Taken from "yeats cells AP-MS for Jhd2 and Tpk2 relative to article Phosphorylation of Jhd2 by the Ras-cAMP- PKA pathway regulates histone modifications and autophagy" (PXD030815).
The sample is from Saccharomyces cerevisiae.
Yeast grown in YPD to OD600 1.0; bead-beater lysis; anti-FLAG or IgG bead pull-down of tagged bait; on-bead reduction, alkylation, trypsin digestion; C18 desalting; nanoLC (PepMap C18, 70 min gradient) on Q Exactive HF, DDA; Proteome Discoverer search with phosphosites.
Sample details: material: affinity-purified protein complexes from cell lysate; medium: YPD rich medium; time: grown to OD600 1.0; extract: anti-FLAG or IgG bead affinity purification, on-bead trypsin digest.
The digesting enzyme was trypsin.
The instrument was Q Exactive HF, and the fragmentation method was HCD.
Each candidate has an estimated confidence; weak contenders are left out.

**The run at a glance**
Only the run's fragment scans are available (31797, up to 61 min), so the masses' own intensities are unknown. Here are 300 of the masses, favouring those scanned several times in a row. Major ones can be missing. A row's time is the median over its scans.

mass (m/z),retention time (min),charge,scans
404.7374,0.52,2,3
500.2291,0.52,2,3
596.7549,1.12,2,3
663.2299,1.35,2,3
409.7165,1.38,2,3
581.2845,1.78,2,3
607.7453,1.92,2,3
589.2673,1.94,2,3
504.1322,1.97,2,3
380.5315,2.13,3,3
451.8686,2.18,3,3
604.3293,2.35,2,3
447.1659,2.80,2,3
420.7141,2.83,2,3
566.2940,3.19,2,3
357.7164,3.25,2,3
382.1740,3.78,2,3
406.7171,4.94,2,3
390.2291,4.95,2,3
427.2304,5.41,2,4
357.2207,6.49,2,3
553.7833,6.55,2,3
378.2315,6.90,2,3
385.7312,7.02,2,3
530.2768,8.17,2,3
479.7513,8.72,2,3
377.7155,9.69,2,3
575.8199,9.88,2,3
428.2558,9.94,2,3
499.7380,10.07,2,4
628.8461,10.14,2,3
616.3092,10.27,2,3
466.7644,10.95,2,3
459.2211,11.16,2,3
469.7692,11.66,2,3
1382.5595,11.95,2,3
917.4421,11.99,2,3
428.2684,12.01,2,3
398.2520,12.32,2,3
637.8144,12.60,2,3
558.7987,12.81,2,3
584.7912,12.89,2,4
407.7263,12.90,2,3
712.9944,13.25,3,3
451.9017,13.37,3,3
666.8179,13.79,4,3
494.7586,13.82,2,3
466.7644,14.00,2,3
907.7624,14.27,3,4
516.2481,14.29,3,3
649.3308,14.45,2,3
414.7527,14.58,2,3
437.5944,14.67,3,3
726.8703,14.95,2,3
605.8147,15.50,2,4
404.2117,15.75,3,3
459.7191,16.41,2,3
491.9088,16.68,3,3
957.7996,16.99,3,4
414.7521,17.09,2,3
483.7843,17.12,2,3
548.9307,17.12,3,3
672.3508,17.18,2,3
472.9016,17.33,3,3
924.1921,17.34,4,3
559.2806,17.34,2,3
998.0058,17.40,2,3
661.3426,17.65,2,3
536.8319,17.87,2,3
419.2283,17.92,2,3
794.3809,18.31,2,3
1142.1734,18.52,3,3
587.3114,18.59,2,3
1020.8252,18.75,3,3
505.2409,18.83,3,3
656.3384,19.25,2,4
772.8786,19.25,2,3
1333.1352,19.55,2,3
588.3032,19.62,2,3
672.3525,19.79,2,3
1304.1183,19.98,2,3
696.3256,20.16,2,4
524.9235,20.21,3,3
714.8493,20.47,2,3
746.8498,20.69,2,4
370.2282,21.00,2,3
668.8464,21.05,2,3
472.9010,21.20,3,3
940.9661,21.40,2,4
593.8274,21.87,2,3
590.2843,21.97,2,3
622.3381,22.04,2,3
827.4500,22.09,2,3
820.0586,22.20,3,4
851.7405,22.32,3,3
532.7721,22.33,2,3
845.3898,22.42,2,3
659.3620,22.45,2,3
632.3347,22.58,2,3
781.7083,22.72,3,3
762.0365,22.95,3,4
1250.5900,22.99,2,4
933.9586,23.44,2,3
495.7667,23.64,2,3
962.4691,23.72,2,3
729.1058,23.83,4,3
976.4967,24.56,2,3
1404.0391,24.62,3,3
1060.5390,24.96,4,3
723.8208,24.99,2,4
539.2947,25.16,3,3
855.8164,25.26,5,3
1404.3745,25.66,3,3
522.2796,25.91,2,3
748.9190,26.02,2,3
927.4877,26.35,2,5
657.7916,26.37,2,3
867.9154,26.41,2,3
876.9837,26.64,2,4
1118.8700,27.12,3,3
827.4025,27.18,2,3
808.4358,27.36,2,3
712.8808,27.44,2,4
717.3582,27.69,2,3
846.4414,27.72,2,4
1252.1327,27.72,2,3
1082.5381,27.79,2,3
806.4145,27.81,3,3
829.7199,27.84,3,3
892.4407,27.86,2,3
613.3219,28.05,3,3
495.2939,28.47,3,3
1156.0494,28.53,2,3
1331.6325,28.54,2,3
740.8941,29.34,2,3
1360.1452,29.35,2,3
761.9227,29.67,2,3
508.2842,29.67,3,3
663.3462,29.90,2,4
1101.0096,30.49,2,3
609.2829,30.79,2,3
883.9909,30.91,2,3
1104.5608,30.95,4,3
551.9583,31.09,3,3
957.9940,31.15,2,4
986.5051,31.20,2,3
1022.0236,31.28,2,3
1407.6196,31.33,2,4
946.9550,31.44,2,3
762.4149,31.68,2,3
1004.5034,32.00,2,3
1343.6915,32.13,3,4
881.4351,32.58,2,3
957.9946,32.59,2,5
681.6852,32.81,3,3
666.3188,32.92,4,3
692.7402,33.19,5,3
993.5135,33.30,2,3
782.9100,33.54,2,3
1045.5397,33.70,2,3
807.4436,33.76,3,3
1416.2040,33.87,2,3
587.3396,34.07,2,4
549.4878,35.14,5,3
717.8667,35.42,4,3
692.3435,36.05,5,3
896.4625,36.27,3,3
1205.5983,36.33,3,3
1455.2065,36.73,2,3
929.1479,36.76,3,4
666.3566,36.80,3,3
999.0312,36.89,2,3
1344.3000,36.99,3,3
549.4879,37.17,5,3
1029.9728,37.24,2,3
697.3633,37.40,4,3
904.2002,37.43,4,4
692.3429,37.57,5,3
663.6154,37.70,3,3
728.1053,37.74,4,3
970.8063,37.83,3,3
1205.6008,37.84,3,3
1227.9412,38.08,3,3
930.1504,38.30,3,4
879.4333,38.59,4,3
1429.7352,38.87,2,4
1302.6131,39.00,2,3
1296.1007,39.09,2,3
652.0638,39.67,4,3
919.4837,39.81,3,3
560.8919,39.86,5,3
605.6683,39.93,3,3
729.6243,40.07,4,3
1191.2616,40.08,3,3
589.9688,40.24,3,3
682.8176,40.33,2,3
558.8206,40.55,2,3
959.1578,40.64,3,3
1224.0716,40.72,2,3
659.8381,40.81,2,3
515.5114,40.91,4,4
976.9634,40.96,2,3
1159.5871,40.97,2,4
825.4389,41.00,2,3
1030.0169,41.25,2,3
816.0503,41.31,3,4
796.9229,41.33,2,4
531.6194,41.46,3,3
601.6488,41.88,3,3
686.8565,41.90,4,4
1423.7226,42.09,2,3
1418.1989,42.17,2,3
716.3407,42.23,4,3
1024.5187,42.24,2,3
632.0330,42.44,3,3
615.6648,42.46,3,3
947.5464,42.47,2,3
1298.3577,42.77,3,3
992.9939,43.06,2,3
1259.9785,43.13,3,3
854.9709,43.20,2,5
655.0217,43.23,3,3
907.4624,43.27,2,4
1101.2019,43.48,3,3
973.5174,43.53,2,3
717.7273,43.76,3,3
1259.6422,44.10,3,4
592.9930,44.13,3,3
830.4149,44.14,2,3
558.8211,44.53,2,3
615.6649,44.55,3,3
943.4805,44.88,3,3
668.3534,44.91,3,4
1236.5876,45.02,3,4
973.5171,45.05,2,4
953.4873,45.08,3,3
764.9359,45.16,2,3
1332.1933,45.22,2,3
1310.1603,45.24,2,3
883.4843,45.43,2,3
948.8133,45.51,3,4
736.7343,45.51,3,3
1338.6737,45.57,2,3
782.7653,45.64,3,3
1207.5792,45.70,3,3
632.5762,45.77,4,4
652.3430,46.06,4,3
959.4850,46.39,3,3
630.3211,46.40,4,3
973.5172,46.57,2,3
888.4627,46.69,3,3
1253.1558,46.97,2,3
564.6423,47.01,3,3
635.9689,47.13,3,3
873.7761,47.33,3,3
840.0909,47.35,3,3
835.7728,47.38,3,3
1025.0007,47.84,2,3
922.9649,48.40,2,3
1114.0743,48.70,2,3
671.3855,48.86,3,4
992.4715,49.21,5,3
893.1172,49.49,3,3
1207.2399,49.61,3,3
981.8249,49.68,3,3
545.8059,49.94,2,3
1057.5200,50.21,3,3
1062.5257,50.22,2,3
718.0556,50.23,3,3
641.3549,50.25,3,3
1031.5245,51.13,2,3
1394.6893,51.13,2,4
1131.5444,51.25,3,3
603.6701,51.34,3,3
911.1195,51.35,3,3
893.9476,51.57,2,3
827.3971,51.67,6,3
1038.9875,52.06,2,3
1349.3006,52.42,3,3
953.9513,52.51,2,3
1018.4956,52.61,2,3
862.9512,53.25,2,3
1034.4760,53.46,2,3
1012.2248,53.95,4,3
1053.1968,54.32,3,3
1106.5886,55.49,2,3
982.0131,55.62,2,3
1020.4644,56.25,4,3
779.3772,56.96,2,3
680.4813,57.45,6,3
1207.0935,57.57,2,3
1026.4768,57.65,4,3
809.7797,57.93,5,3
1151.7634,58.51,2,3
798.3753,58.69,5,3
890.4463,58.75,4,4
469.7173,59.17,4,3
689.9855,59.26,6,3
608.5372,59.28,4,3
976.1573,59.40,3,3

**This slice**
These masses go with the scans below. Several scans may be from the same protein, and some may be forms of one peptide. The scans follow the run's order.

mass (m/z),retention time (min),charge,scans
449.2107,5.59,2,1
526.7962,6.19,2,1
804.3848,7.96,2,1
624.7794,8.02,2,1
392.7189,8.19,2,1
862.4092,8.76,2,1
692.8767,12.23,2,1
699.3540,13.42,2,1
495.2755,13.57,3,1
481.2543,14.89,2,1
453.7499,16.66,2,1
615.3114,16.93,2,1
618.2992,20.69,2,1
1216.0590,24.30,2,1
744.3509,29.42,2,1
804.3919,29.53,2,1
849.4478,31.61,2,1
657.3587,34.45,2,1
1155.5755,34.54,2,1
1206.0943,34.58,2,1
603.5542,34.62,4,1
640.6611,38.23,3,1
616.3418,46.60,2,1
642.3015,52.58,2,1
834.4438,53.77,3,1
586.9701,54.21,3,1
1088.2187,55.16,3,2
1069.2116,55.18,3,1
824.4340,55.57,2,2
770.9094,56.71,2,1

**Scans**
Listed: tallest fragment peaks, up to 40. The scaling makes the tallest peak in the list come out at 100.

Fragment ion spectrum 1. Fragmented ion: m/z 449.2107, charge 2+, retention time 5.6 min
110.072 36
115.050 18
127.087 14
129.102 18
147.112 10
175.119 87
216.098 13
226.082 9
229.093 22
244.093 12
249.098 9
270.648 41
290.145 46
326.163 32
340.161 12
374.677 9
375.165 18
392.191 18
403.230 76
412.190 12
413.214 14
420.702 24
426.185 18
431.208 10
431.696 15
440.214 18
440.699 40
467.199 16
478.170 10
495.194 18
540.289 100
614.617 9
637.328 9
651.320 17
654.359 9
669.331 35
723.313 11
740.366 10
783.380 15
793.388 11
Marked peaks: 175.119 = y1 +R | 290.145 = y2 +D | 403.230 = y3 +I | 540.289 = y4 +H | 270.648 = y4^2 | 669.331 = y5 +E | 783.380 = y6 +N | 392.191 = y6^2 | 420.702 = y7^2 +G | 115.050 = b2 +GG | 229.093 = b3 +N | 495.194 = b5 +EH | 651.320 = y5-18 | 326.163 = y5-18^2 | 412.190 = y7-17^2 | 478.170 = b5-17 | 467.199 = a5 | 440.699 = parent-17^2 | 216.098 = int NE-28 | 226.082 = int NE-18 | 244.093 = int NE | 110.072 = H immonium
Leading candidate: GGNEHIDR (prob. 99%)
Protein: Serine hydroxymethyltransferase, cytosolic (SHM2, P37291)

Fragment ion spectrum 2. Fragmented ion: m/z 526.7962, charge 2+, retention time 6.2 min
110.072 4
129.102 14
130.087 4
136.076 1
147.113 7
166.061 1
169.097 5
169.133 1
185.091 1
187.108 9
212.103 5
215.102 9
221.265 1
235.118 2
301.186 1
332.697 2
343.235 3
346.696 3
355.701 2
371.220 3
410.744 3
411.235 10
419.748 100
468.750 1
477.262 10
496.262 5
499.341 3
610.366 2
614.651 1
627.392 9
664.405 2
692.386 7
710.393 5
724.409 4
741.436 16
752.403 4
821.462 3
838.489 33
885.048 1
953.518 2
Marked peaks: 147.113 = y1 +K | 343.235 = y3 +PV | 627.392 = y5 +QR | 741.436 = y6 +N | 371.220 = y6^2 | 838.489 = y7 +P | 419.748 = y7^2 | 953.518 = y8 +D | 477.262 = y8^2 | 215.102 = b2 +VD | 129.102 = y1-18 | 130.087 = y1-17 | 610.366 = y5-17 | 724.409 = y6-17 | 821.462 = y7-17 | 411.235 = y7-17^2 | 468.750 = y8-17^2 | 187.108 = a2 | 212.103 = int PN | 496.262 = int PNQR | 692.386 = int PNQRPV
Leading candidate: VDPNQRPVK (prob. 99%)
Protein: RNA annealing protein YRA1 (YRA1, Q12159)

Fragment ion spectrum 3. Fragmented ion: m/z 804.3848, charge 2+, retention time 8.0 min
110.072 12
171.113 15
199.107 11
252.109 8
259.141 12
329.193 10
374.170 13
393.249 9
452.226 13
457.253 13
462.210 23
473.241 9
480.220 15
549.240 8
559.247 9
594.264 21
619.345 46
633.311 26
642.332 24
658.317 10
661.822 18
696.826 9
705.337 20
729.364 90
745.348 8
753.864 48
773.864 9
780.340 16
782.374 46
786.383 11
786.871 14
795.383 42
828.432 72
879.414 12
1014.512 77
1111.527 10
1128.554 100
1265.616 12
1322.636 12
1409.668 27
Marked peaks: 329.193 = y3 +GPR | 457.253 = y5 +GA | 642.332 = y7 +GQ | 729.364 = y8 +S | 828.432 = y9 +V | 1014.512 = y10 +W | 1128.554 = y11 +N | 1265.616 = y12 +H | 633.311 = y12^2 | 1322.636 = y13 +G | 661.822 = y13^2 | 1409.668 = y14 +S | 705.337 = y14^2 | 753.864 = y15^2 +P | 199.107 = b2 +TP | 480.220 = b5 +SGH | 594.264 = b6 +N | 780.340 = b7 +W | 879.414 = b8 +V | 1111.527 = y11-17 | 696.826 = y14-17^2 | 745.348 = y15-17^2 | 462.210 = b5-18 | 171.113 = a2 | 452.226 = a5 | 795.383 = parent-18^2 | 252.109 = int HN | 110.072 = H immonium
Leading candidate: TPSGHNWVSGQGAGPR (prob. 99%)
Protein: Elongation factor 3A (YEF3, P16521)

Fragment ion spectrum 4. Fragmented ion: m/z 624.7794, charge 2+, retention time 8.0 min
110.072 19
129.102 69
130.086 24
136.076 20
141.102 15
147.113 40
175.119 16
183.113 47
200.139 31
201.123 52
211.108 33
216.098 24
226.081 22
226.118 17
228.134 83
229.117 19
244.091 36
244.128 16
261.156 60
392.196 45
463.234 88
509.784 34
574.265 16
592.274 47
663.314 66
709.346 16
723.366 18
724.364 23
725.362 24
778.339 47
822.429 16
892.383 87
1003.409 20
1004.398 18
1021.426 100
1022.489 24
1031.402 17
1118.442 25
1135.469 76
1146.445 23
Marked peaks: 147.113 = y1 +K | 261.156 = y2 +N | 392.196 = y3 +M | 463.234 = y4 +A | 592.274 = y5 +E | 663.314 = y6 +A | 778.339 = y7 +D | 892.383 = y8 +N | 1021.426 = y9 +E | 1135.469 = y10 +N | 228.134 = b2 +IN | 129.102 = y1-18 | 130.086 = y1-17 | 244.128 = y2-17 | 574.265 = y5-18 | 1003.409 = y9-18 | 1004.398 = y9-17 | 1118.442 = y10-17 | 211.108 = b2-17 | 200.139 = a2 | 216.098 = int NE-28 | 226.081 = int NE-18 | 244.091 = int NE
Leading candidate: INENDAEAMNK (prob. 99%)
Protein: Elongation factor 3A (YEF3, P16521) (or a close relative)

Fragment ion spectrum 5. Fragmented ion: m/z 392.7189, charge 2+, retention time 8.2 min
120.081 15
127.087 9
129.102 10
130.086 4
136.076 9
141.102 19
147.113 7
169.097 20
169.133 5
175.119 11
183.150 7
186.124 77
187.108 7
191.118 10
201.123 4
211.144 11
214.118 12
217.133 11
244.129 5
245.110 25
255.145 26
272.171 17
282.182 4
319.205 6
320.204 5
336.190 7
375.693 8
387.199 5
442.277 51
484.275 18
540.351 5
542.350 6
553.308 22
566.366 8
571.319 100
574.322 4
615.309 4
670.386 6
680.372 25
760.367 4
Marked peaks: 175.119 = y1 +R | 272.171 = y2 +P | 442.277 = y4 +GL | 571.319 = y5 +E | 670.386 = y6 +V | 214.118 = b2 +NV | 255.145 = y2-17 | 553.308 = y5-18 | 186.124 = a2 | 183.150 = int LP-28 | 211.144 = int LP
Leading candidate: NVEGLPR (prob. 99%)
Protein: RNA annealing protein YRA1 (YRA1, Q12159)

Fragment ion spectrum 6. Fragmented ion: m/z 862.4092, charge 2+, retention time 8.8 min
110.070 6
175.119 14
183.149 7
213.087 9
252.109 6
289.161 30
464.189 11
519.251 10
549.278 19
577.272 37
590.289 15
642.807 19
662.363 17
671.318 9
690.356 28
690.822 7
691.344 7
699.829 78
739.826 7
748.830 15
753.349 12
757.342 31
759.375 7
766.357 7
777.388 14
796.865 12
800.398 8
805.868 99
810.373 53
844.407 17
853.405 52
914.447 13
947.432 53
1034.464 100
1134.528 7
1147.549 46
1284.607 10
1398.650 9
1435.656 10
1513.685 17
Marked peaks: 175.119 = y1 +R | 289.161 = y2 +N | 519.251 = y4 +TE | 590.289 = y5 +A | 753.349 = y6 +Y | 810.373 = y7 +G | 947.432 = y8 +H | 1034.464 = y9 +S | 1147.549 = y10 +L | 1284.607 = y11 +H | 642.807 = y11^2 | 671.318 = y12^2 +G | 1398.650 = y13 +G | 699.829 = y13^2 | 1513.685 = y14 +D | 757.342 = y14^2 | 805.868 = y15^2 +P | 577.272 = b6 | 690.356 = b7 +L | 777.388 = b8 +S | 914.447 = b9 +H | 1134.528 = b11 +GY | 1435.656 = b14 +ATE | 690.822 = y13-18^2 | 748.830 = y14-17^2 | 796.865 = y15-18^2 | 759.375 = b8-18 | 766.357 = b15-18^2 | 183.149 = a2 | 549.278 = a6 | 662.363 = a7 | 853.405 = parent-18^2 | 213.087 = int PD | 252.109 = int GGH | 464.189 = int PDGGH | 110.070 = H immonium
Leading candidate: LPDGGHLSHGYATENR (prob. 99%)
Protein: Serine hydroxymethyltransferase, cytosolic (SHM2, P37291)

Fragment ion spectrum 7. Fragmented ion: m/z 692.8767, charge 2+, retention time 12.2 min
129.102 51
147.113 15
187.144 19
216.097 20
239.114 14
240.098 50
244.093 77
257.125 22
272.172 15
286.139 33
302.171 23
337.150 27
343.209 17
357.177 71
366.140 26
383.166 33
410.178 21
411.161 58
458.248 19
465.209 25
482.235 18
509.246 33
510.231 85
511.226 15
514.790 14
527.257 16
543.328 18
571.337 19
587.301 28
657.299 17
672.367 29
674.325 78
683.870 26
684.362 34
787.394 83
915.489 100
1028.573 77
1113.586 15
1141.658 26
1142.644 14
Marked peaks: 272.172 = y2 +PR | 343.209 = y3 +A | 543.328 = y5 +TV | 672.367 = y6 +E | 787.394 = y7 +D | 915.489 = y8 +K | 458.248 = y8^2 | 1028.573 = y9 +L | 514.790 = y9^2 | 1141.658 = y10 +L | 571.337 = y10^2 | 244.093 = b2 +NE | 357.177 = b3 +L | 1113.586 = b10 | 216.097 = a2 | 683.870 = parent-18^2 | 684.362 = parent-17^2
Leading candidate: NELLKDETVAPR (prob. 99%)
Protein: Elongation factor 3A (YEF3, P16521)

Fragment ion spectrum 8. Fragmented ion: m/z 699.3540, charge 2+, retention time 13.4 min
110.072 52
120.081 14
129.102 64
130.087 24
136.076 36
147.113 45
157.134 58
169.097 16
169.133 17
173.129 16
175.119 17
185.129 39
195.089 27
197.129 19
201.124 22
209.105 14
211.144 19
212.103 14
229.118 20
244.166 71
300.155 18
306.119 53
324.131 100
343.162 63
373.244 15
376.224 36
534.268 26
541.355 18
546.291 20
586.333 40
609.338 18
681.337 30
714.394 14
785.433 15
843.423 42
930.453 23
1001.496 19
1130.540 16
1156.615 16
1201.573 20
Marked peaks: 175.119 = y1 +R | 843.423 = y7 | 930.453 = y8 +S | 1001.496 = y9 +A | 1130.540 = y10 +E | 1201.573 = y11 +A | 197.129 = b2 +VP | 169.133 = a2
Leading candidate: VPAEASPVEDEVR (prob. 85%)
Protein: General transcriptional corepressor CYC8 (CYC8, P14922)

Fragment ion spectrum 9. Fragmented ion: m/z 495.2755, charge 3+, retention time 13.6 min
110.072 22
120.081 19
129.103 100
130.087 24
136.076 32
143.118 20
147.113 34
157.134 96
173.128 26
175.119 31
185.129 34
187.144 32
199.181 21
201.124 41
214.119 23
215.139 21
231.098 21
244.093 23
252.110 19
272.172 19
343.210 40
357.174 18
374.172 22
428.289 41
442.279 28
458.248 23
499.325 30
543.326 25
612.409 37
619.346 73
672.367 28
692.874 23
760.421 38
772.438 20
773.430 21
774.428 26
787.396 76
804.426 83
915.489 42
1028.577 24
Against scan 7, the neutral mass is about 99.07 Da heavier. Recurring here: scan 7's y2, y3, y5, y6, y7, y8, y8^2 and y9.
Marked peaks: 175.119 = y1 +R | 272.172 = y2 +P | 343.210 = y3 +A | 442.279 = y4 +V | 543.326 = y5 +T | 672.367 = y6 +E | 787.396 = y7 +D | 915.489 = y8 +K | 458.248 = y8^2 | 1028.577 = y9 +L | 692.874 = y12^2 +NEL | 214.119 = b2 +VN | 357.174 = int NEL
Leading candidate: VNELLKDETVAPR (prob. 99%)
Protein: Elongation factor 3A (YEF3, P16521)

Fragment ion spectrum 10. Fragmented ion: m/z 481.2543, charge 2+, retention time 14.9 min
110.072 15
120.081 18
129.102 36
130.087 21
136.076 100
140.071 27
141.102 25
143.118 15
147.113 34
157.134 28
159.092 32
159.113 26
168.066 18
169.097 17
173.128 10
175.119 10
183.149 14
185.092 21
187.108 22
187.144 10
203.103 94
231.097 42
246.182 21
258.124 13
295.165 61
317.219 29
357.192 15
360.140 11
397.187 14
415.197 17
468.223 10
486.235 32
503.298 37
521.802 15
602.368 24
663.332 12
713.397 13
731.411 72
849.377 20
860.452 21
Marked peaks: 147.113 = y1 +K | 246.182 = y2 +V | 317.219 = y3 +A | 503.298 = y4 +W | 602.368 = y5 +V | 731.411 = y6 +E | 860.452 = y7 +E | 231.097 = b2 +TE | 360.140 = b3 +E | 129.102 = y1-18 | 130.087 = y1-17 | 713.397 = y6-18 | 203.103 = a2 | 258.124 = int WA | 357.192 = int VWA | 397.187 = int EVW-18 | 415.197 = int EVW | 486.235 = int EVWA | 159.092 = W immonium
Leading candidate: TEEVWAVK (prob. 99%)
Protein: Elongation factor 3A (YEF3, P16521)

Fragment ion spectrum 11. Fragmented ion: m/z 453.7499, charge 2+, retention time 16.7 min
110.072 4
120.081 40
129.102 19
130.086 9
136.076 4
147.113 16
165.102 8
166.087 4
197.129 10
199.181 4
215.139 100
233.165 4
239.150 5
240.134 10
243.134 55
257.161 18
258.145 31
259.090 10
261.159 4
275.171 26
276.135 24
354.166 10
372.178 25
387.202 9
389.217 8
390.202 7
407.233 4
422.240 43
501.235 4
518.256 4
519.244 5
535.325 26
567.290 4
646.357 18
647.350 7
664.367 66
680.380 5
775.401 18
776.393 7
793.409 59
Marked peaks: 147.113 = y1 +K | 275.171 = y2 +Q | 422.240 = y3 +F | 535.325 = y4 +L | 664.367 = y5 +E | 793.409 = y6 +E | 243.134 = b2 +LE | 372.178 = b3 +E | 129.102 = y1-18 | 130.086 = y1-17 | 257.161 = y2-18 | 258.145 = y2-17 | 646.357 = y5-18 | 775.401 = y6-18 | 354.166 = b3-18 | 215.139 = a2 | 233.165 = int LF-28 | 259.090 = int EE | 261.159 = int LF | 276.135 = int FQ | 389.217 = int LFQ | 390.202 = int ELF | 519.244 = int EELF | 120.081 = F immonium
Leading candidate: LEELFQK (prob. 99%)
Protein: Elongation factor 3A (YEF3, P16521)

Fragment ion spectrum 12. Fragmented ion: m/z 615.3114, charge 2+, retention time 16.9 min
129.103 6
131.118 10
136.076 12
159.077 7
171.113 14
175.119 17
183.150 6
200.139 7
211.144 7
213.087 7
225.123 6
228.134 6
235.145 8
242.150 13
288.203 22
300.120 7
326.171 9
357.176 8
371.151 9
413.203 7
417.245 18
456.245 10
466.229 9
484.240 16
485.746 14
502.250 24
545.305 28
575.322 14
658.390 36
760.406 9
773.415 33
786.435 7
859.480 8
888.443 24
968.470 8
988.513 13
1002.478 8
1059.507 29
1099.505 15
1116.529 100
Marked peaks: 175.119 = y1 +R | 288.203 = y2 +L | 417.245 = y3 +E | 545.305 = y4 +Q | 658.390 = y5 +L | 773.415 = y6 +D | 888.443 = y7 +D | 1002.478 = y8 +N | 1059.507 = y9 +G | 1116.529 = y10 +G | 171.113 = b2 +IG | 228.134 = b3 +G | 1099.505 = y10-17 | 200.139 = a3 | 242.150 = int LQ | 357.176 = int DLQ
Leading candidate: IGGNDDLQELR (prob. 99%)
Protein: Glutaredoxin-1 (GRX1, P25373)

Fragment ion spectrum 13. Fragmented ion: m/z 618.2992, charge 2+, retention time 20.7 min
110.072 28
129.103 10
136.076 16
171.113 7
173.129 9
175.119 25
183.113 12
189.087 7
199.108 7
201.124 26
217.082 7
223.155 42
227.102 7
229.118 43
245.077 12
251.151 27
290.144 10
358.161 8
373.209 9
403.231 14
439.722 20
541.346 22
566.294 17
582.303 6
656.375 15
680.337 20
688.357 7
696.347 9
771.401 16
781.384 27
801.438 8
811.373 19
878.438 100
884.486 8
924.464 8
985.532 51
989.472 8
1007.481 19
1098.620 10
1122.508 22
Marked peaks: 175.119 = y1 +R | 290.144 = y2 +D | 403.231 = y3 +L | 566.294 = y4 +Y | 680.337 = y5 +N | 781.384 = y6 +T | 878.438 = y7 +P | 439.722 = y7^2 | 1007.481 = y8 +E | 1122.508 = y9 +D | 229.118 = b2 +LD | 358.161 = b3 +E | 989.472 = y8-18 | 201.124 = a2 | 171.113 = int PT-28 | 199.108 = int PT | 217.082 = int DE-28 | 227.102 = int EP | 245.077 = int DE | 136.076 = Y immonium
Leading candidate: LDEPTNYLDR (prob. 99%)
Protein: Elongation factor 3A (YEF3, P16521) (or a close relative)

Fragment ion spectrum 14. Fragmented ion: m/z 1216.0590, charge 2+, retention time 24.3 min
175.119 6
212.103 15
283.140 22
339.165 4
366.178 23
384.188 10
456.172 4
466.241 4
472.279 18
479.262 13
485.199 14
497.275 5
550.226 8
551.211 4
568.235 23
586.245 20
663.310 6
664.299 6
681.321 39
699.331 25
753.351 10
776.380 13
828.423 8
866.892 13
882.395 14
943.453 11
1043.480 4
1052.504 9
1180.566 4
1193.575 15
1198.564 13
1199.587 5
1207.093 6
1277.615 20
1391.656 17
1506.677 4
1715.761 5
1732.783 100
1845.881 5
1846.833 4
Marked peaks: 175.119 = y1 +R | 466.241 = y3 +QY | 753.351 = y6 +ASE | 882.395 = y7 +E | 1052.504 = y9 +GI | 1180.566 = y10 +Q | 1277.615 = y11 +P | 1391.656 = y12 +N | 1506.677 = y13 +D | 1732.783 = y15 +PE | 866.892 = y15^2 | 1845.881 = y16 +I | 485.199 = b5 | 586.245 = b6 +T | 699.331 = b7 +I | 664.299 = y5-18 | 1715.761 = y15-17 | 568.235 = b6-18 | 681.321 = b7-18 | 212.103 = int PN | 283.140 = int PNA | 384.188 = int PNAT | 456.172 = int PEDN | 497.275 = int PNATI
Leading candidate: SDPNATIPEDNPQGIEASEQYR (prob. 99%)
Protein: Reduced viability upon starvation protein 167 (RVS167, P39743)

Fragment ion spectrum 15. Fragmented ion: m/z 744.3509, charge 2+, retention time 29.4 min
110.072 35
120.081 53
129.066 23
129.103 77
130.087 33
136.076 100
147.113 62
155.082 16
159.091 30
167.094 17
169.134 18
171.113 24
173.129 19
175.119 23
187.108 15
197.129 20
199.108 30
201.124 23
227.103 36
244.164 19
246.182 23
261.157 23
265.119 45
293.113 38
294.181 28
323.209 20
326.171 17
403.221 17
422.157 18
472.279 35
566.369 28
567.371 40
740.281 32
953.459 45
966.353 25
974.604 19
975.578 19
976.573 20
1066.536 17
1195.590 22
Marked peaks: 147.113 = y1 +K | 294.181 = y2 +F | 953.459 = y8 | 1066.536 = y9 +L | 1195.590 = y10 +E | 293.113 = b2 +YE | 422.157 = b3 +E | 129.103 = y1-18 | 130.087 = y1-17 | 265.119 = a2 | 120.081 = F immonium | 136.076 = Y immonium
Leading candidate: YEELSNTDLEFK (prob. 85%)
Protein: Elongation factor 3A (YEF3, P16521)

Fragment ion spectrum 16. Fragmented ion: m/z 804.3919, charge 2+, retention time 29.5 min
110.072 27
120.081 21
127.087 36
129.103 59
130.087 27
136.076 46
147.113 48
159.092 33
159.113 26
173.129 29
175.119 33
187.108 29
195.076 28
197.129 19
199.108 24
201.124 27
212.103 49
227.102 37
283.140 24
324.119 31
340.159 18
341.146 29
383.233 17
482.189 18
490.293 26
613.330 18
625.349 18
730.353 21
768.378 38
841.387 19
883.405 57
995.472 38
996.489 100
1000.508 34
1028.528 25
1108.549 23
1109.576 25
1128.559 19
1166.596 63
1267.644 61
Marked peaks: 147.113 = y1 +K | 490.293 = y4 +TLE | 768.378 = y6 +YD | 883.405 = y7 +D | 996.489 = y8 +I | 1109.576 = y9 +I | 1166.596 = y10 +G | 1267.644 = y11 +T | 212.103 = b2 +NP | 341.146 = b3 +E | 129.103 = y1-18 | 130.087 = y1-17 | 195.076 = b2-17 | 324.119 = b3-17 | 482.189 = b5-17 | 199.108 = int PE-28 | 227.102 = int PE | 136.076 = Y immonium
Leading candidate: NPETGIIDYDTLEK (prob. 99%)
Protein: Serine hydroxymethyltransferase, cytosolic (SHM2, P37291)

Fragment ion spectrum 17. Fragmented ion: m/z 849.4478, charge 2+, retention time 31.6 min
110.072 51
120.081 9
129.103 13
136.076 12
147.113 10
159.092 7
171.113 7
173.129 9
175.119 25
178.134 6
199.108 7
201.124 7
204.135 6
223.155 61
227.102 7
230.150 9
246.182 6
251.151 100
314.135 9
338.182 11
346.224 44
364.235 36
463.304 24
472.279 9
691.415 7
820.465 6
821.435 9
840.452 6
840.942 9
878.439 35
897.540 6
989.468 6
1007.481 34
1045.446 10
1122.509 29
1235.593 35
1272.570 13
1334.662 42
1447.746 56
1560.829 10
Marked peaks: 175.119 = y1 +R | 878.439 = y7 | 1007.481 = y8 +E | 1122.509 = y9 +D | 1235.593 = y10 +L | 1334.662 = y11 +V | 1447.746 = y12 +L | 1560.829 = y13 +L | 251.151 = b2 +HL | 364.235 = b3 +L | 463.304 = b4 +V | 691.415 = b6 +LD | 820.465 = b7 +E | 989.468 = y8-18 | 346.224 = b3-18 | 223.155 = a2 | 840.942 = parent-17^2 | 171.113 = int PT-28 | 199.108 = int PT | 227.102 = int EP | 110.072 = H immonium | 136.076 = Y immonium
Leading candidate: HLLVLDEPTNYLDR (prob. 50%); alternatively HLIVLDEPTNYLDR (prob. 50%)
Mass alone cannot separate the I and L versions.
Protein: Elongation factor 3A (YEF3, P16521) (or a close relative)

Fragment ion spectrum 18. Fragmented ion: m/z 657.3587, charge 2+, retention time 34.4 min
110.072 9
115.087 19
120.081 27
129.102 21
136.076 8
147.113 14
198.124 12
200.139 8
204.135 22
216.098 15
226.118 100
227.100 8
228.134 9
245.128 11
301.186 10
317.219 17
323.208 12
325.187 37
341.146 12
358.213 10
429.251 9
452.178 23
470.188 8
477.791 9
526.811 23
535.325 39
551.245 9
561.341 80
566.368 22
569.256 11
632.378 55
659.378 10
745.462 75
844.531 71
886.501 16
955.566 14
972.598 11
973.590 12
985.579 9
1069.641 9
Marked peaks: 147.113 = y1 +K | 204.135 = y2 +G | 317.219 = y3 +L | 561.341 = y5 +PF | 632.378 = y6 +A | 745.462 = y7 +I | 844.531 = y8 +V | 972.598 = y9 +Q | 1069.641 = y10 +P | 535.325 = y10^2 | 470.188 = b4 | 569.256 = b5 +V | 129.102 = y1-18 | 955.566 = y9-17 | 526.811 = y10-17^2 | 452.178 = b4-18 | 551.245 = b5-18 | 198.124 = int PQ-28 | 200.139 = int QV-28 | 226.118 = int PQ | 228.134 = int QV | 245.128 = int PF | 325.187 = int PQV | 341.146 = int DPQ | 358.213 = int PFL | 429.251 = int IAPF | 120.081 = F immonium
Leading candidate: EDPQVIAPFLGK (prob. 99%)
Protein: Elongation factor 3A (YEF3, P16521)

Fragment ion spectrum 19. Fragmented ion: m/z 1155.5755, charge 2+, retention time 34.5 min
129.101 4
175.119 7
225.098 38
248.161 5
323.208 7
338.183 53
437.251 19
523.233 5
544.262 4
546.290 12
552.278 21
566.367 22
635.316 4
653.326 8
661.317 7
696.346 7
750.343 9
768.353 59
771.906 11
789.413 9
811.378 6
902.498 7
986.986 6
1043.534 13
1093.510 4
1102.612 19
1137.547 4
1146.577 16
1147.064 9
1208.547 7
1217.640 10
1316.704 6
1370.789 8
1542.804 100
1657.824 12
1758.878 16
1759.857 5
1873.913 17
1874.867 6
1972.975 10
Marked peaks: 175.119 = y1 +R | 546.290 = y4 +EIE | 661.317 = y5 +D | 789.413 = y6 +K | 902.498 = y7 +I | 1102.612 = y9 +SI | 1217.640 = y10 +D | 1316.704 = y11 +V | 1542.804 = y13 +PE | 771.906 = y13^2 | 1657.824 = y14 +D | 1758.878 = y15 +T | 1873.913 = y16 +D | 1972.975 = y17 +V | 986.986 = y17^2 | 1043.534 = y18^2 +L | 225.098 = b2 +SH | 338.183 = b3 +L | 437.251 = b4 +V | 552.278 = b5 +D | 653.326 = b6 +T | 768.353 = b7 +D | 1093.510 = b10 +PEV | 1208.547 = b11 +D | 635.316 = b6-18 | 750.343 = b7-18 | 1146.577 = parent-18^2 | 1147.064 = parent-17^2
Leading candidate: SHLVDTDPEVDSIIKDEIER (prob. 99%)
Protein: Serine hydroxymethyltransferase, cytosolic (SHM2, P37291)

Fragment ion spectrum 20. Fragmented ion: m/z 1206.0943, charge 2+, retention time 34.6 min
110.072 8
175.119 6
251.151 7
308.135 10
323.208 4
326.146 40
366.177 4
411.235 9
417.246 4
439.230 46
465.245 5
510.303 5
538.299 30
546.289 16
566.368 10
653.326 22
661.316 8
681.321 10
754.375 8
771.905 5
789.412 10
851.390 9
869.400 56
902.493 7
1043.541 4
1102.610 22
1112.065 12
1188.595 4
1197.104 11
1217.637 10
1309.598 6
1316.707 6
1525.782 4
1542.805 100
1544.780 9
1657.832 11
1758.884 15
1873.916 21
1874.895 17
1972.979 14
Against scan 19, this peptide measures about 101.04 Da heavier. The peaks in common include scan 19's y11, y13, y13^2, y14, y15, y16, y17 and y18^2. Moved by the same mass: that scan's b3 to 439.230 (b4 here), b4 to 538.299 (b5 here), b5 to 653.326 (b6 here), b6 to 754.375 (b7 here), b7 to 869.400 (b8 here).
Marked peaks: 175.119 = y1 +R | 417.246 = y3 +IE | 546.289 = y4 +E | 661.316 = y5 +D | 789.412 = y6 +K | 902.493 = y7 +I | 1102.610 = y9 +SI | 1217.637 = y10 +D | 1316.707 = y11 +V | 1542.805 = y13 +PE | 771.905 = y13^2 | 1657.832 = y14 +D | 1758.884 = y15 +T | 1873.916 = y16 +D | 1972.979 = y17 +V | 1043.541 = y18^2 +L | 1112.065 = y19^2 +H | 326.146 = b3 +TSH | 439.230 = b4 +L | 538.299 = b5 +V | 653.326 = b6 +D | 754.375 = b7 +T | 869.400 = b8 +D | 1309.598 = b12 | 1525.782 = y13-17 | 308.135 = b3-18 | 851.390 = b8-18 | 411.235 = a4 | 510.303 = a5 | 1197.104 = parent-18^2 | 251.151 = int HL | 465.245 = int HLVD | 110.072 = H immonium
Leading candidate: TSHLVDTDPEVDSIIKDEIER (prob. 90%)
Protein: Serine hydroxymethyltransferase, cytosolic (SHM2, P37291)

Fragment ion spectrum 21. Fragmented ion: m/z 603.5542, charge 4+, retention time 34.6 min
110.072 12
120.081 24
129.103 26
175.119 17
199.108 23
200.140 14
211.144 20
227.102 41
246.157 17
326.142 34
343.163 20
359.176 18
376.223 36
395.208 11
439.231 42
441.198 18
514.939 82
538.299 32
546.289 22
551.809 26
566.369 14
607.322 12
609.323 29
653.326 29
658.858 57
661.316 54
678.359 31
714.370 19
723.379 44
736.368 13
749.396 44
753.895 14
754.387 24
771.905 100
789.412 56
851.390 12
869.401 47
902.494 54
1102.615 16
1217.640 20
The same neutral mass as scan 20, at another charge and at about the same time. The peaks in common include scan 20's y1, y4, y5, y6, y7, y9, y10 and y13^2.
Marked peaks: 175.119 = y1 +R | 546.289 = y4 +EIE | 661.316 = y5 +D | 789.412 = y6 +K | 395.208 = y6^2 | 902.494 = y7 +I | 1102.615 = y9 +SI | 551.809 = y9^2 | 1217.640 = y10 +D | 609.323 = y10^2 | 658.858 = y11^2 +V | 723.379 = y12^2 +E | 771.905 = y13^2 +P | 514.939 = y13^3 | 326.142 = b3 +TSH | 439.231 = b4 +L | 538.299 = b5 +V | 653.326 = b6 +D | 869.401 = b8 +TD | 714.370 = y12-18^2 | 736.368 = b7-18 | 851.390 = b8-18 | 199.108 = int PE-28 | 227.102 = int PE | 441.198 = int DPEV | 110.072 = H immonium
Leading candidate: TSHLVDTDPEVDSIIKDEIER (prob. 99%)
Protein: Serine hydroxymethyltransferase, cytosolic (SHM2, P37291)

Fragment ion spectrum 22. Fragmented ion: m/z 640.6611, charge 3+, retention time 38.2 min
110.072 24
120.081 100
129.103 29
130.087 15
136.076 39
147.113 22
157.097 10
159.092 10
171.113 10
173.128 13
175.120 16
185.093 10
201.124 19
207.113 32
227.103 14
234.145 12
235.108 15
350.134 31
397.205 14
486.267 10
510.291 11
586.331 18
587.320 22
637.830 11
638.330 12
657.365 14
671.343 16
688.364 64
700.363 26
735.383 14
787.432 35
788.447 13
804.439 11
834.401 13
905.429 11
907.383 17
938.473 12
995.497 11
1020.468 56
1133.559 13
Marked peaks: 147.113 = y1 +K | 486.267 = y4 +TTH | 587.320 = y5 +T | 688.364 = y6 +T | 787.432 = y7 +V | 671.343 = b6 | 834.401 = b7 +Y | 905.429 = b8 +A | 1020.468 = b9 +D | 1133.559 = b10 +I | 129.103 = y1-18 | 130.087 = y1-17 | 157.097 = int PS-28 | 173.128 = int VT-28 | 185.093 = int PS | 201.124 = int VT | 207.113 = int YA-28 | 235.108 = int YA | 350.134 = int YAD | 110.072 = H immonium | 120.081 = F immonium | 136.076 = Y immonium
Leading candidate: IPSPFEYADIVTTTTHK (prob. 98%)
Protein: Serine hydroxymethyltransferase, cytosolic (SHM2, P37291)

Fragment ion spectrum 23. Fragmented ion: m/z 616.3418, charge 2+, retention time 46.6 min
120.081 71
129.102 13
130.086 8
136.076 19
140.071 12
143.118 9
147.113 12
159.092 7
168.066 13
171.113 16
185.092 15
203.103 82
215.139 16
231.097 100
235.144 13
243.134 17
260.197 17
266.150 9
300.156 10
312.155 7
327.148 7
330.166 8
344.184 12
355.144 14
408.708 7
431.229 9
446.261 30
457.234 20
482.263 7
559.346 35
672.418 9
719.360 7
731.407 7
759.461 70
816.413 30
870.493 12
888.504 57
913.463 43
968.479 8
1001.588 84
Marked peaks: 147.113 = y1 +K | 260.197 = y2 +L | 446.261 = y4 +GE | 559.346 = y5 +L | 759.461 = y7 +SI | 888.504 = y8 +E | 1001.588 = y9 +L | 231.097 = b2 +TE | 344.184 = b3 +L | 129.102 = y1-18 | 130.086 = y1-17 | 870.493 = y8-18 | 203.103 = a2 | 143.118 = int LG-28 | 171.113 = int LG | 215.139 = int EL-28 | 243.134 = int EL | 300.156 = int LGE | 312.155 = int LES-18 | 330.166 = int LES
Leading candidate: TELESILGELK (prob. 99%)
Protein: Nuclear cap-binding protein complex subunit 1 (STO1, P34160)

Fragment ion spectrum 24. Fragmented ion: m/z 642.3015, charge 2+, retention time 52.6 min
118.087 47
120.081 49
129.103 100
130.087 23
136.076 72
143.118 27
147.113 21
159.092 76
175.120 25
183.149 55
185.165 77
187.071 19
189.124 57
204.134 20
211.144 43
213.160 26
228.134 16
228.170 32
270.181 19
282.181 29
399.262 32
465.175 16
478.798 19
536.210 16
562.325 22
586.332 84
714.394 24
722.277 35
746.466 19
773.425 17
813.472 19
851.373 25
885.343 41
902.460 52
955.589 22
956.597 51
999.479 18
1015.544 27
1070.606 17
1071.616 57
Marked peaks: 118.087 = y1 +V | 189.124 = y2 +A | 399.262 = y4 +PL | 562.325 = y5 +Y | 465.175 = b3 +YDW | 536.210 = b4 +A | 722.277 = b6 +GE | 885.343 = b7 +Y | 282.181 = int PLA | 136.076 = Y immonium | 159.092 = W immonium
Leading candidate: YDWAGEYPLAV (prob. 99%)
Protein: Serine hydroxymethyltransferase, cytosolic (SHM2, P37291)

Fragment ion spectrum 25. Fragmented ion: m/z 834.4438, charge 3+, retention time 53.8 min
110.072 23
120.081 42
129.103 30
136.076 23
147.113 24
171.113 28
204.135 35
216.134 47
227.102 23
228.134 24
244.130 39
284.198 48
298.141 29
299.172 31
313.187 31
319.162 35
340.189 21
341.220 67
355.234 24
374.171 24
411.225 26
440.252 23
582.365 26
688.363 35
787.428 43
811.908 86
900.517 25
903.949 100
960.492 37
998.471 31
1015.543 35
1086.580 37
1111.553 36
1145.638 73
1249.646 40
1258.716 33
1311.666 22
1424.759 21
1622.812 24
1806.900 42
Against scan 22, this peptide measures about 581.35 Da heavier. The peaks in common include scan 22's y1, y6 and y7.
Marked peaks: 147.113 = y1 +K | 688.363 = y6 | 787.428 = y7 +V | 900.517 = y8 +I | 1015.543 = y9 +D | 1086.580 = y10 +A | 1249.646 = y11 +Y | 1622.812 = y14 +PFE | 811.908 = y14^2 | 1806.900 = y16 +PS | 903.949 = y16^2 | 960.492 = y17^2 +I | 171.113 = b2 +GL | 284.198 = b3 +I | 355.234 = b4 +A | 582.365 = b7 +AGV | 129.103 = y1-18 | 228.134 = int AGV | 299.172 = int AAGV | 313.187 = int IAAG | 341.220 = int AGVI | 374.171 = int PFE | 110.072 = H immonium | 120.081 = F immonium | 136.076 = Y immonium
Leading candidate: GLIAAGVIPSPFEYADIVTTTTHK (prob. 99%)
Protein: Serine hydroxymethyltransferase, cytosolic (SHM2, P37291)

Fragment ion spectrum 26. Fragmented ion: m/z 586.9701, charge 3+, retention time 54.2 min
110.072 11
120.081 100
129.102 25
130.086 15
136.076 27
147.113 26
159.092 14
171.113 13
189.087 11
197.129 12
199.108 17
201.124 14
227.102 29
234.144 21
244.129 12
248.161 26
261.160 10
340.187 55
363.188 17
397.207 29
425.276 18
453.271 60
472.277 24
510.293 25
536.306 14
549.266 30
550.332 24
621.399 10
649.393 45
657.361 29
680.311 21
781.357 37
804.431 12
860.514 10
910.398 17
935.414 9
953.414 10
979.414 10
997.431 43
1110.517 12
Marked peaks: 147.113 = y1 +K | 248.161 = y2 +T | 363.188 = y3 +D | 549.266 = y4 +W | 680.311 = y5 +M | 781.357 = y6 +T | 910.398 = y7 +E | 997.431 = y8 +S | 1110.517 = y9 +L | 227.102 = b2 +PE | 340.187 = b3 +L | 453.271 = b4 +I | 649.393 = b6 +PV | 129.102 = y1-18 | 130.086 = y1-17 | 979.414 = y8-18 | 199.108 = a2 | 425.276 = a4 | 621.399 = a6 | 197.129 = int PV | 201.124 = int LS | 159.092 = W immonium
Leading candidate: PELIPVLSETMWDTK (prob. 99%)
Protein: Elongation factor 3A (YEF3, P16521)

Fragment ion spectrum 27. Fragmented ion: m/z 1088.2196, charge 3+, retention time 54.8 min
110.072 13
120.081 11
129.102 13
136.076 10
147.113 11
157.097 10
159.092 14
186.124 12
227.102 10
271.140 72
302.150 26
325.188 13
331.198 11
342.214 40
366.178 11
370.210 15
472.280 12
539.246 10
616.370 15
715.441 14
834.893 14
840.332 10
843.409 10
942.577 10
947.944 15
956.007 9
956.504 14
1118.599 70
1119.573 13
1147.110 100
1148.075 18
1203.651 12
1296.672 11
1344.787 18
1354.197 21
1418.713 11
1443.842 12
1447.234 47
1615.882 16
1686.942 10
Marked peaks: 147.113 = y1 +K | 616.370 = y5 | 715.441 = y6 +V | 942.577 = y8 +QV | 1344.787 = y12 | 1443.842 = y13 +V | 1615.882 = y15 +GD | 1686.942 = y16 +A | 956.007 = y18^2 +SH | 1147.110 = y21^2 +PE[Carbamidomethyl]V | 1203.651 = y22^2 +I | 1296.672 = y24^2 +DA | 1354.197 = y25^2 +D | 1418.713 = y26^2 +E | 1447.234 = y27^2 +G | 157.097 = b2 +VG | 271.140 = b3 +N | 370.210 = b4 +V | 539.246 = b6-17 | 840.332 = b9-17 | 129.102 = a2 | 342.214 = a4 | 110.072 = H immonium | 956.504 = y18^2 isotope
Leading candidate: VGNVGEDDAIPE[Carbamidomethyl]VSHAGDVSTTLQVVNELLK (prob. 55%); alternatively VGNVGEDDAIPEVSH[Carbamidomethyl]AGDVSTTLQVVNELLK (prob. 15%)
Positional isomers that this scan does not fully resolve.
Protein: Elongation factor 3A (YEF3, P16521), if the peptide is right

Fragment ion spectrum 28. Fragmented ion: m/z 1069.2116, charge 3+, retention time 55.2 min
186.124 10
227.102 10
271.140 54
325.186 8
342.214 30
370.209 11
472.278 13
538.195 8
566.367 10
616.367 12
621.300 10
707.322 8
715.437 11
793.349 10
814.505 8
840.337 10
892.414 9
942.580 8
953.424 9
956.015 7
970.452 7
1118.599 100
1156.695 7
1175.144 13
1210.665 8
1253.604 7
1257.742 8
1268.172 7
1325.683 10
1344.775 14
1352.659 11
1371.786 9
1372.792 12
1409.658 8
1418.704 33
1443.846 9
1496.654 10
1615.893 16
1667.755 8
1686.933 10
Marked peaks: 616.367 = y5 | 715.437 = y6 +V | 814.505 = y7 +V | 1156.695 = y10 +TLQ | 1257.742 = y11 +T | 1344.775 = y12 +S | 1443.846 = y13 +V | 1615.893 = y15 +GD | 1686.933 = y16 +A | 956.015 = y18^2 +SH | 1118.599 = y21^2 +PEV | 1175.144 = y22^2 +I | 1210.665 = y23^2 +A | 1268.172 = y24^2 +D | 1325.683 = y25^2 +D | 271.140 = b3 +VGN | 370.209 = b4 +V | 970.452 = b10 | 1352.659 = b27^2 | 840.337 = b9-17 | 953.424 = b10-17 | 342.214 = a4 | 227.102 = int PE | 621.300 = int PEVSHA
Leading candidate: VGNVGEDDAIPEVSHAGDVSTTLQVVNELLK (prob. 99%)
Protein: Elongation factor 3A (YEF3, P16521)

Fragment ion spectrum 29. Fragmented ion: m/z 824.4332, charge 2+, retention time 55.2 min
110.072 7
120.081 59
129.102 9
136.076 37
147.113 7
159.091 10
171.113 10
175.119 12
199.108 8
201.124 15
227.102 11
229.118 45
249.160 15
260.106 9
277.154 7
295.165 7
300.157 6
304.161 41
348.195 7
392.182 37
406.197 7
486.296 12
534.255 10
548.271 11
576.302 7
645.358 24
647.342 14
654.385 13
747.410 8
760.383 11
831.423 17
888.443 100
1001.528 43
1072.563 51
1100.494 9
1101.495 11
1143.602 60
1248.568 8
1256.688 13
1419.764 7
Marked peaks: 175.119 = y1 +R | 304.161 = y2 +E | 645.358 = y5 +LID | 760.383 = y6 +D | 831.423 = y7 +A | 888.443 = y8 +G | 1001.528 = y9 +I | 1072.563 = y10 +A | 1143.602 = y11 +A | 1256.688 = y12 +I | 229.118 = b2 +VE | 392.182 = b3 +Y | 576.302 = b5 +IA | 647.342 = b6 +A | 201.124 = a2 | 171.113 = int IG | 249.160 = int YI-28 | 277.154 = int YI | 300.157 = int ADL | 348.195 = int YIA | 406.197 = int EYI | 136.076 = Y immonium
Leading candidate: VEYIAAIGADLIDER (prob. 99%)
Protein: Elongation factor 3A (YEF3, P16521)

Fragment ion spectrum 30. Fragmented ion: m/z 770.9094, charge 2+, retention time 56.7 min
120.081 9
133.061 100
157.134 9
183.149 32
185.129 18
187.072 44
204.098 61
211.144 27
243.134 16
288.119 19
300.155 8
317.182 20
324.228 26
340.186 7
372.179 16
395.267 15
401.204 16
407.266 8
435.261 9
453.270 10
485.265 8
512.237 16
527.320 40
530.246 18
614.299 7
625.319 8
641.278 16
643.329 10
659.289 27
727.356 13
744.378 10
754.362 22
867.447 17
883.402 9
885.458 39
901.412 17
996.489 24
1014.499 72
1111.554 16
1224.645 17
Marked peaks: 133.061 = y1 +N | 204.098 = y2 +A | 317.182 = y3 +L | 527.320 = y5 +PI | 288.119 = b3 +TGE | 401.204 = b4 +L | 530.246 = b5 +E | 659.289 = b6 +E | 885.458 = b8 +LL | 1014.499 = b9 +E | 1111.554 = b10 +P | 1224.645 = b11 +I | 187.072 = y2-17 | 300.155 = y3-17 | 512.237 = b5-18 | 641.278 = b6-18 | 754.362 = b7-18 | 867.447 = b8-18 | 996.489 = b9-18 | 157.134 = int LA-28 | 183.149 = int PI-28 | 185.129 = int LA | 211.144 = int PI | 243.134 = int EL | 324.228 = int PIL | 340.186 = int LEP | 372.179 = int ELE | 395.267 = int PILA | 453.270 = int LLEP | 485.265 = int LEEL
Leading candidate: TGELEELLEPILAN (prob. 99%)
Protein: Glutaredoxin-1 (GRX1, P25373)

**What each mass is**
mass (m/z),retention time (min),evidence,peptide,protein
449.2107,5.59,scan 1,GGNEHIDR,SHM2
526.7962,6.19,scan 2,VDPNQRPVK,YRA1
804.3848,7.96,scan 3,TPSGHNWVSGQGAGPR,YEF3
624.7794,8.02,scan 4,INENDAEAMNK,YEF3 (or a close relative)
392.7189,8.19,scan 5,NVEGLPR,YRA1
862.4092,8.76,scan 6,LPDGGHLSHGYATENR,SHM2
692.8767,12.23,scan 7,NELLKDETVAPR,YEF3
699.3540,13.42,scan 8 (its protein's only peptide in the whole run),VPAEASPVEDEVR,CYC8 (rests on one peptide)
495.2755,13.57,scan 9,VNELLKDETVAPR,YEF3
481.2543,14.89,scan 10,TEEVWAVK,YEF3
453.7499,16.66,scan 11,LEELFQK,YEF3
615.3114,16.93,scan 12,IGGNDDLQELR,GRX1
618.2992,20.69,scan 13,LDEPTNYLDR,YEF3 (or a close relative)
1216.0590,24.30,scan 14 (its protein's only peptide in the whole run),SDPNATIPEDNPQGIEASEQYR,RVS167 (rests on one peptide)
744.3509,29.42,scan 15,YEELSNTDLEFK,YEF3
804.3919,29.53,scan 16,NPETGIIDYDTLEK,SHM2
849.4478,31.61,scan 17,HLLVLDEPTNYLDR (I or L uncertain),YEF3 (or a close relative)
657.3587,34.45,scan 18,EDPQVIAPFLGK,YEF3
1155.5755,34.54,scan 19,SHLVDTDPEVDSIIKDEIER,SHM2
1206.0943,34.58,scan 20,TSHLVDTDPEVDSIIKDEIER,SHM2
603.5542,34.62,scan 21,TSHLVDTDPEVDSIIKDEIER,SHM2
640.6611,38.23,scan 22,IPSPFEYADIVTTTTHK,SHM2
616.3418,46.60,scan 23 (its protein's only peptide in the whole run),TELESILGELK,STO1 (rests on one peptide)
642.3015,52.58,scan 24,YDWAGEYPLAV,SHM2
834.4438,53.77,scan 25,GLIAAGVIPSPFEYADIVTTTTHK,SHM2
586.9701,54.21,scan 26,PELIPVLSETMWDTK,YEF3
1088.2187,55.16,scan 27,VGNVGEDDAIPE[Carbamidomethyl]VSHAGDVSTTLQVVNELLK (uncertain),"YEF3, if the peptide is right"
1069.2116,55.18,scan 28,VGNVGEDDAIPEVSHAGDVSTTLQVVNELLK,YEF3
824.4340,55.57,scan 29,VEYIAAIGADLIDER,YEF3
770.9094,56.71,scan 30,TGELEELLEPILAN,GRX1

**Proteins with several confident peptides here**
- Scans 1, 6, 16, 19, 20, 21, 22, 24 and 25: 8 peptides of Serine hydroxymethyltransferase, cytosolic (SHM2, P37291). These scans cover residues 14-34, 75-82, 134-149, 166-179, 225-248 and 459-469 of its 469 residues.
- Scans 2 and 5: 2 peptides of RNA annealing protein YRA1 (YRA1, Q12159). These scans cover residues 81-87 and 157-165 of its 226 residues.
- Scans 3, 4, 7, 9, 10, 11, 13, 15, 17, 18, 26, 28 and 29: 13 peptides of Elongation factor 3A (YEF3, P16521). These scans cover residues 11-17, 169-183, 278-289, 320-357, 362-376, 638-649, 776-786, 916-929, 960-967 and 972-987 of its 1044 residues. 3 of the peptides could also come from a close relative. Scan 27 may belong here too.
- Scans 12 and 30: 2 peptides of Glutaredoxin-1 (GRX1, P25373). These scans cover residues 85-95 and 97-110 of its 110 residues.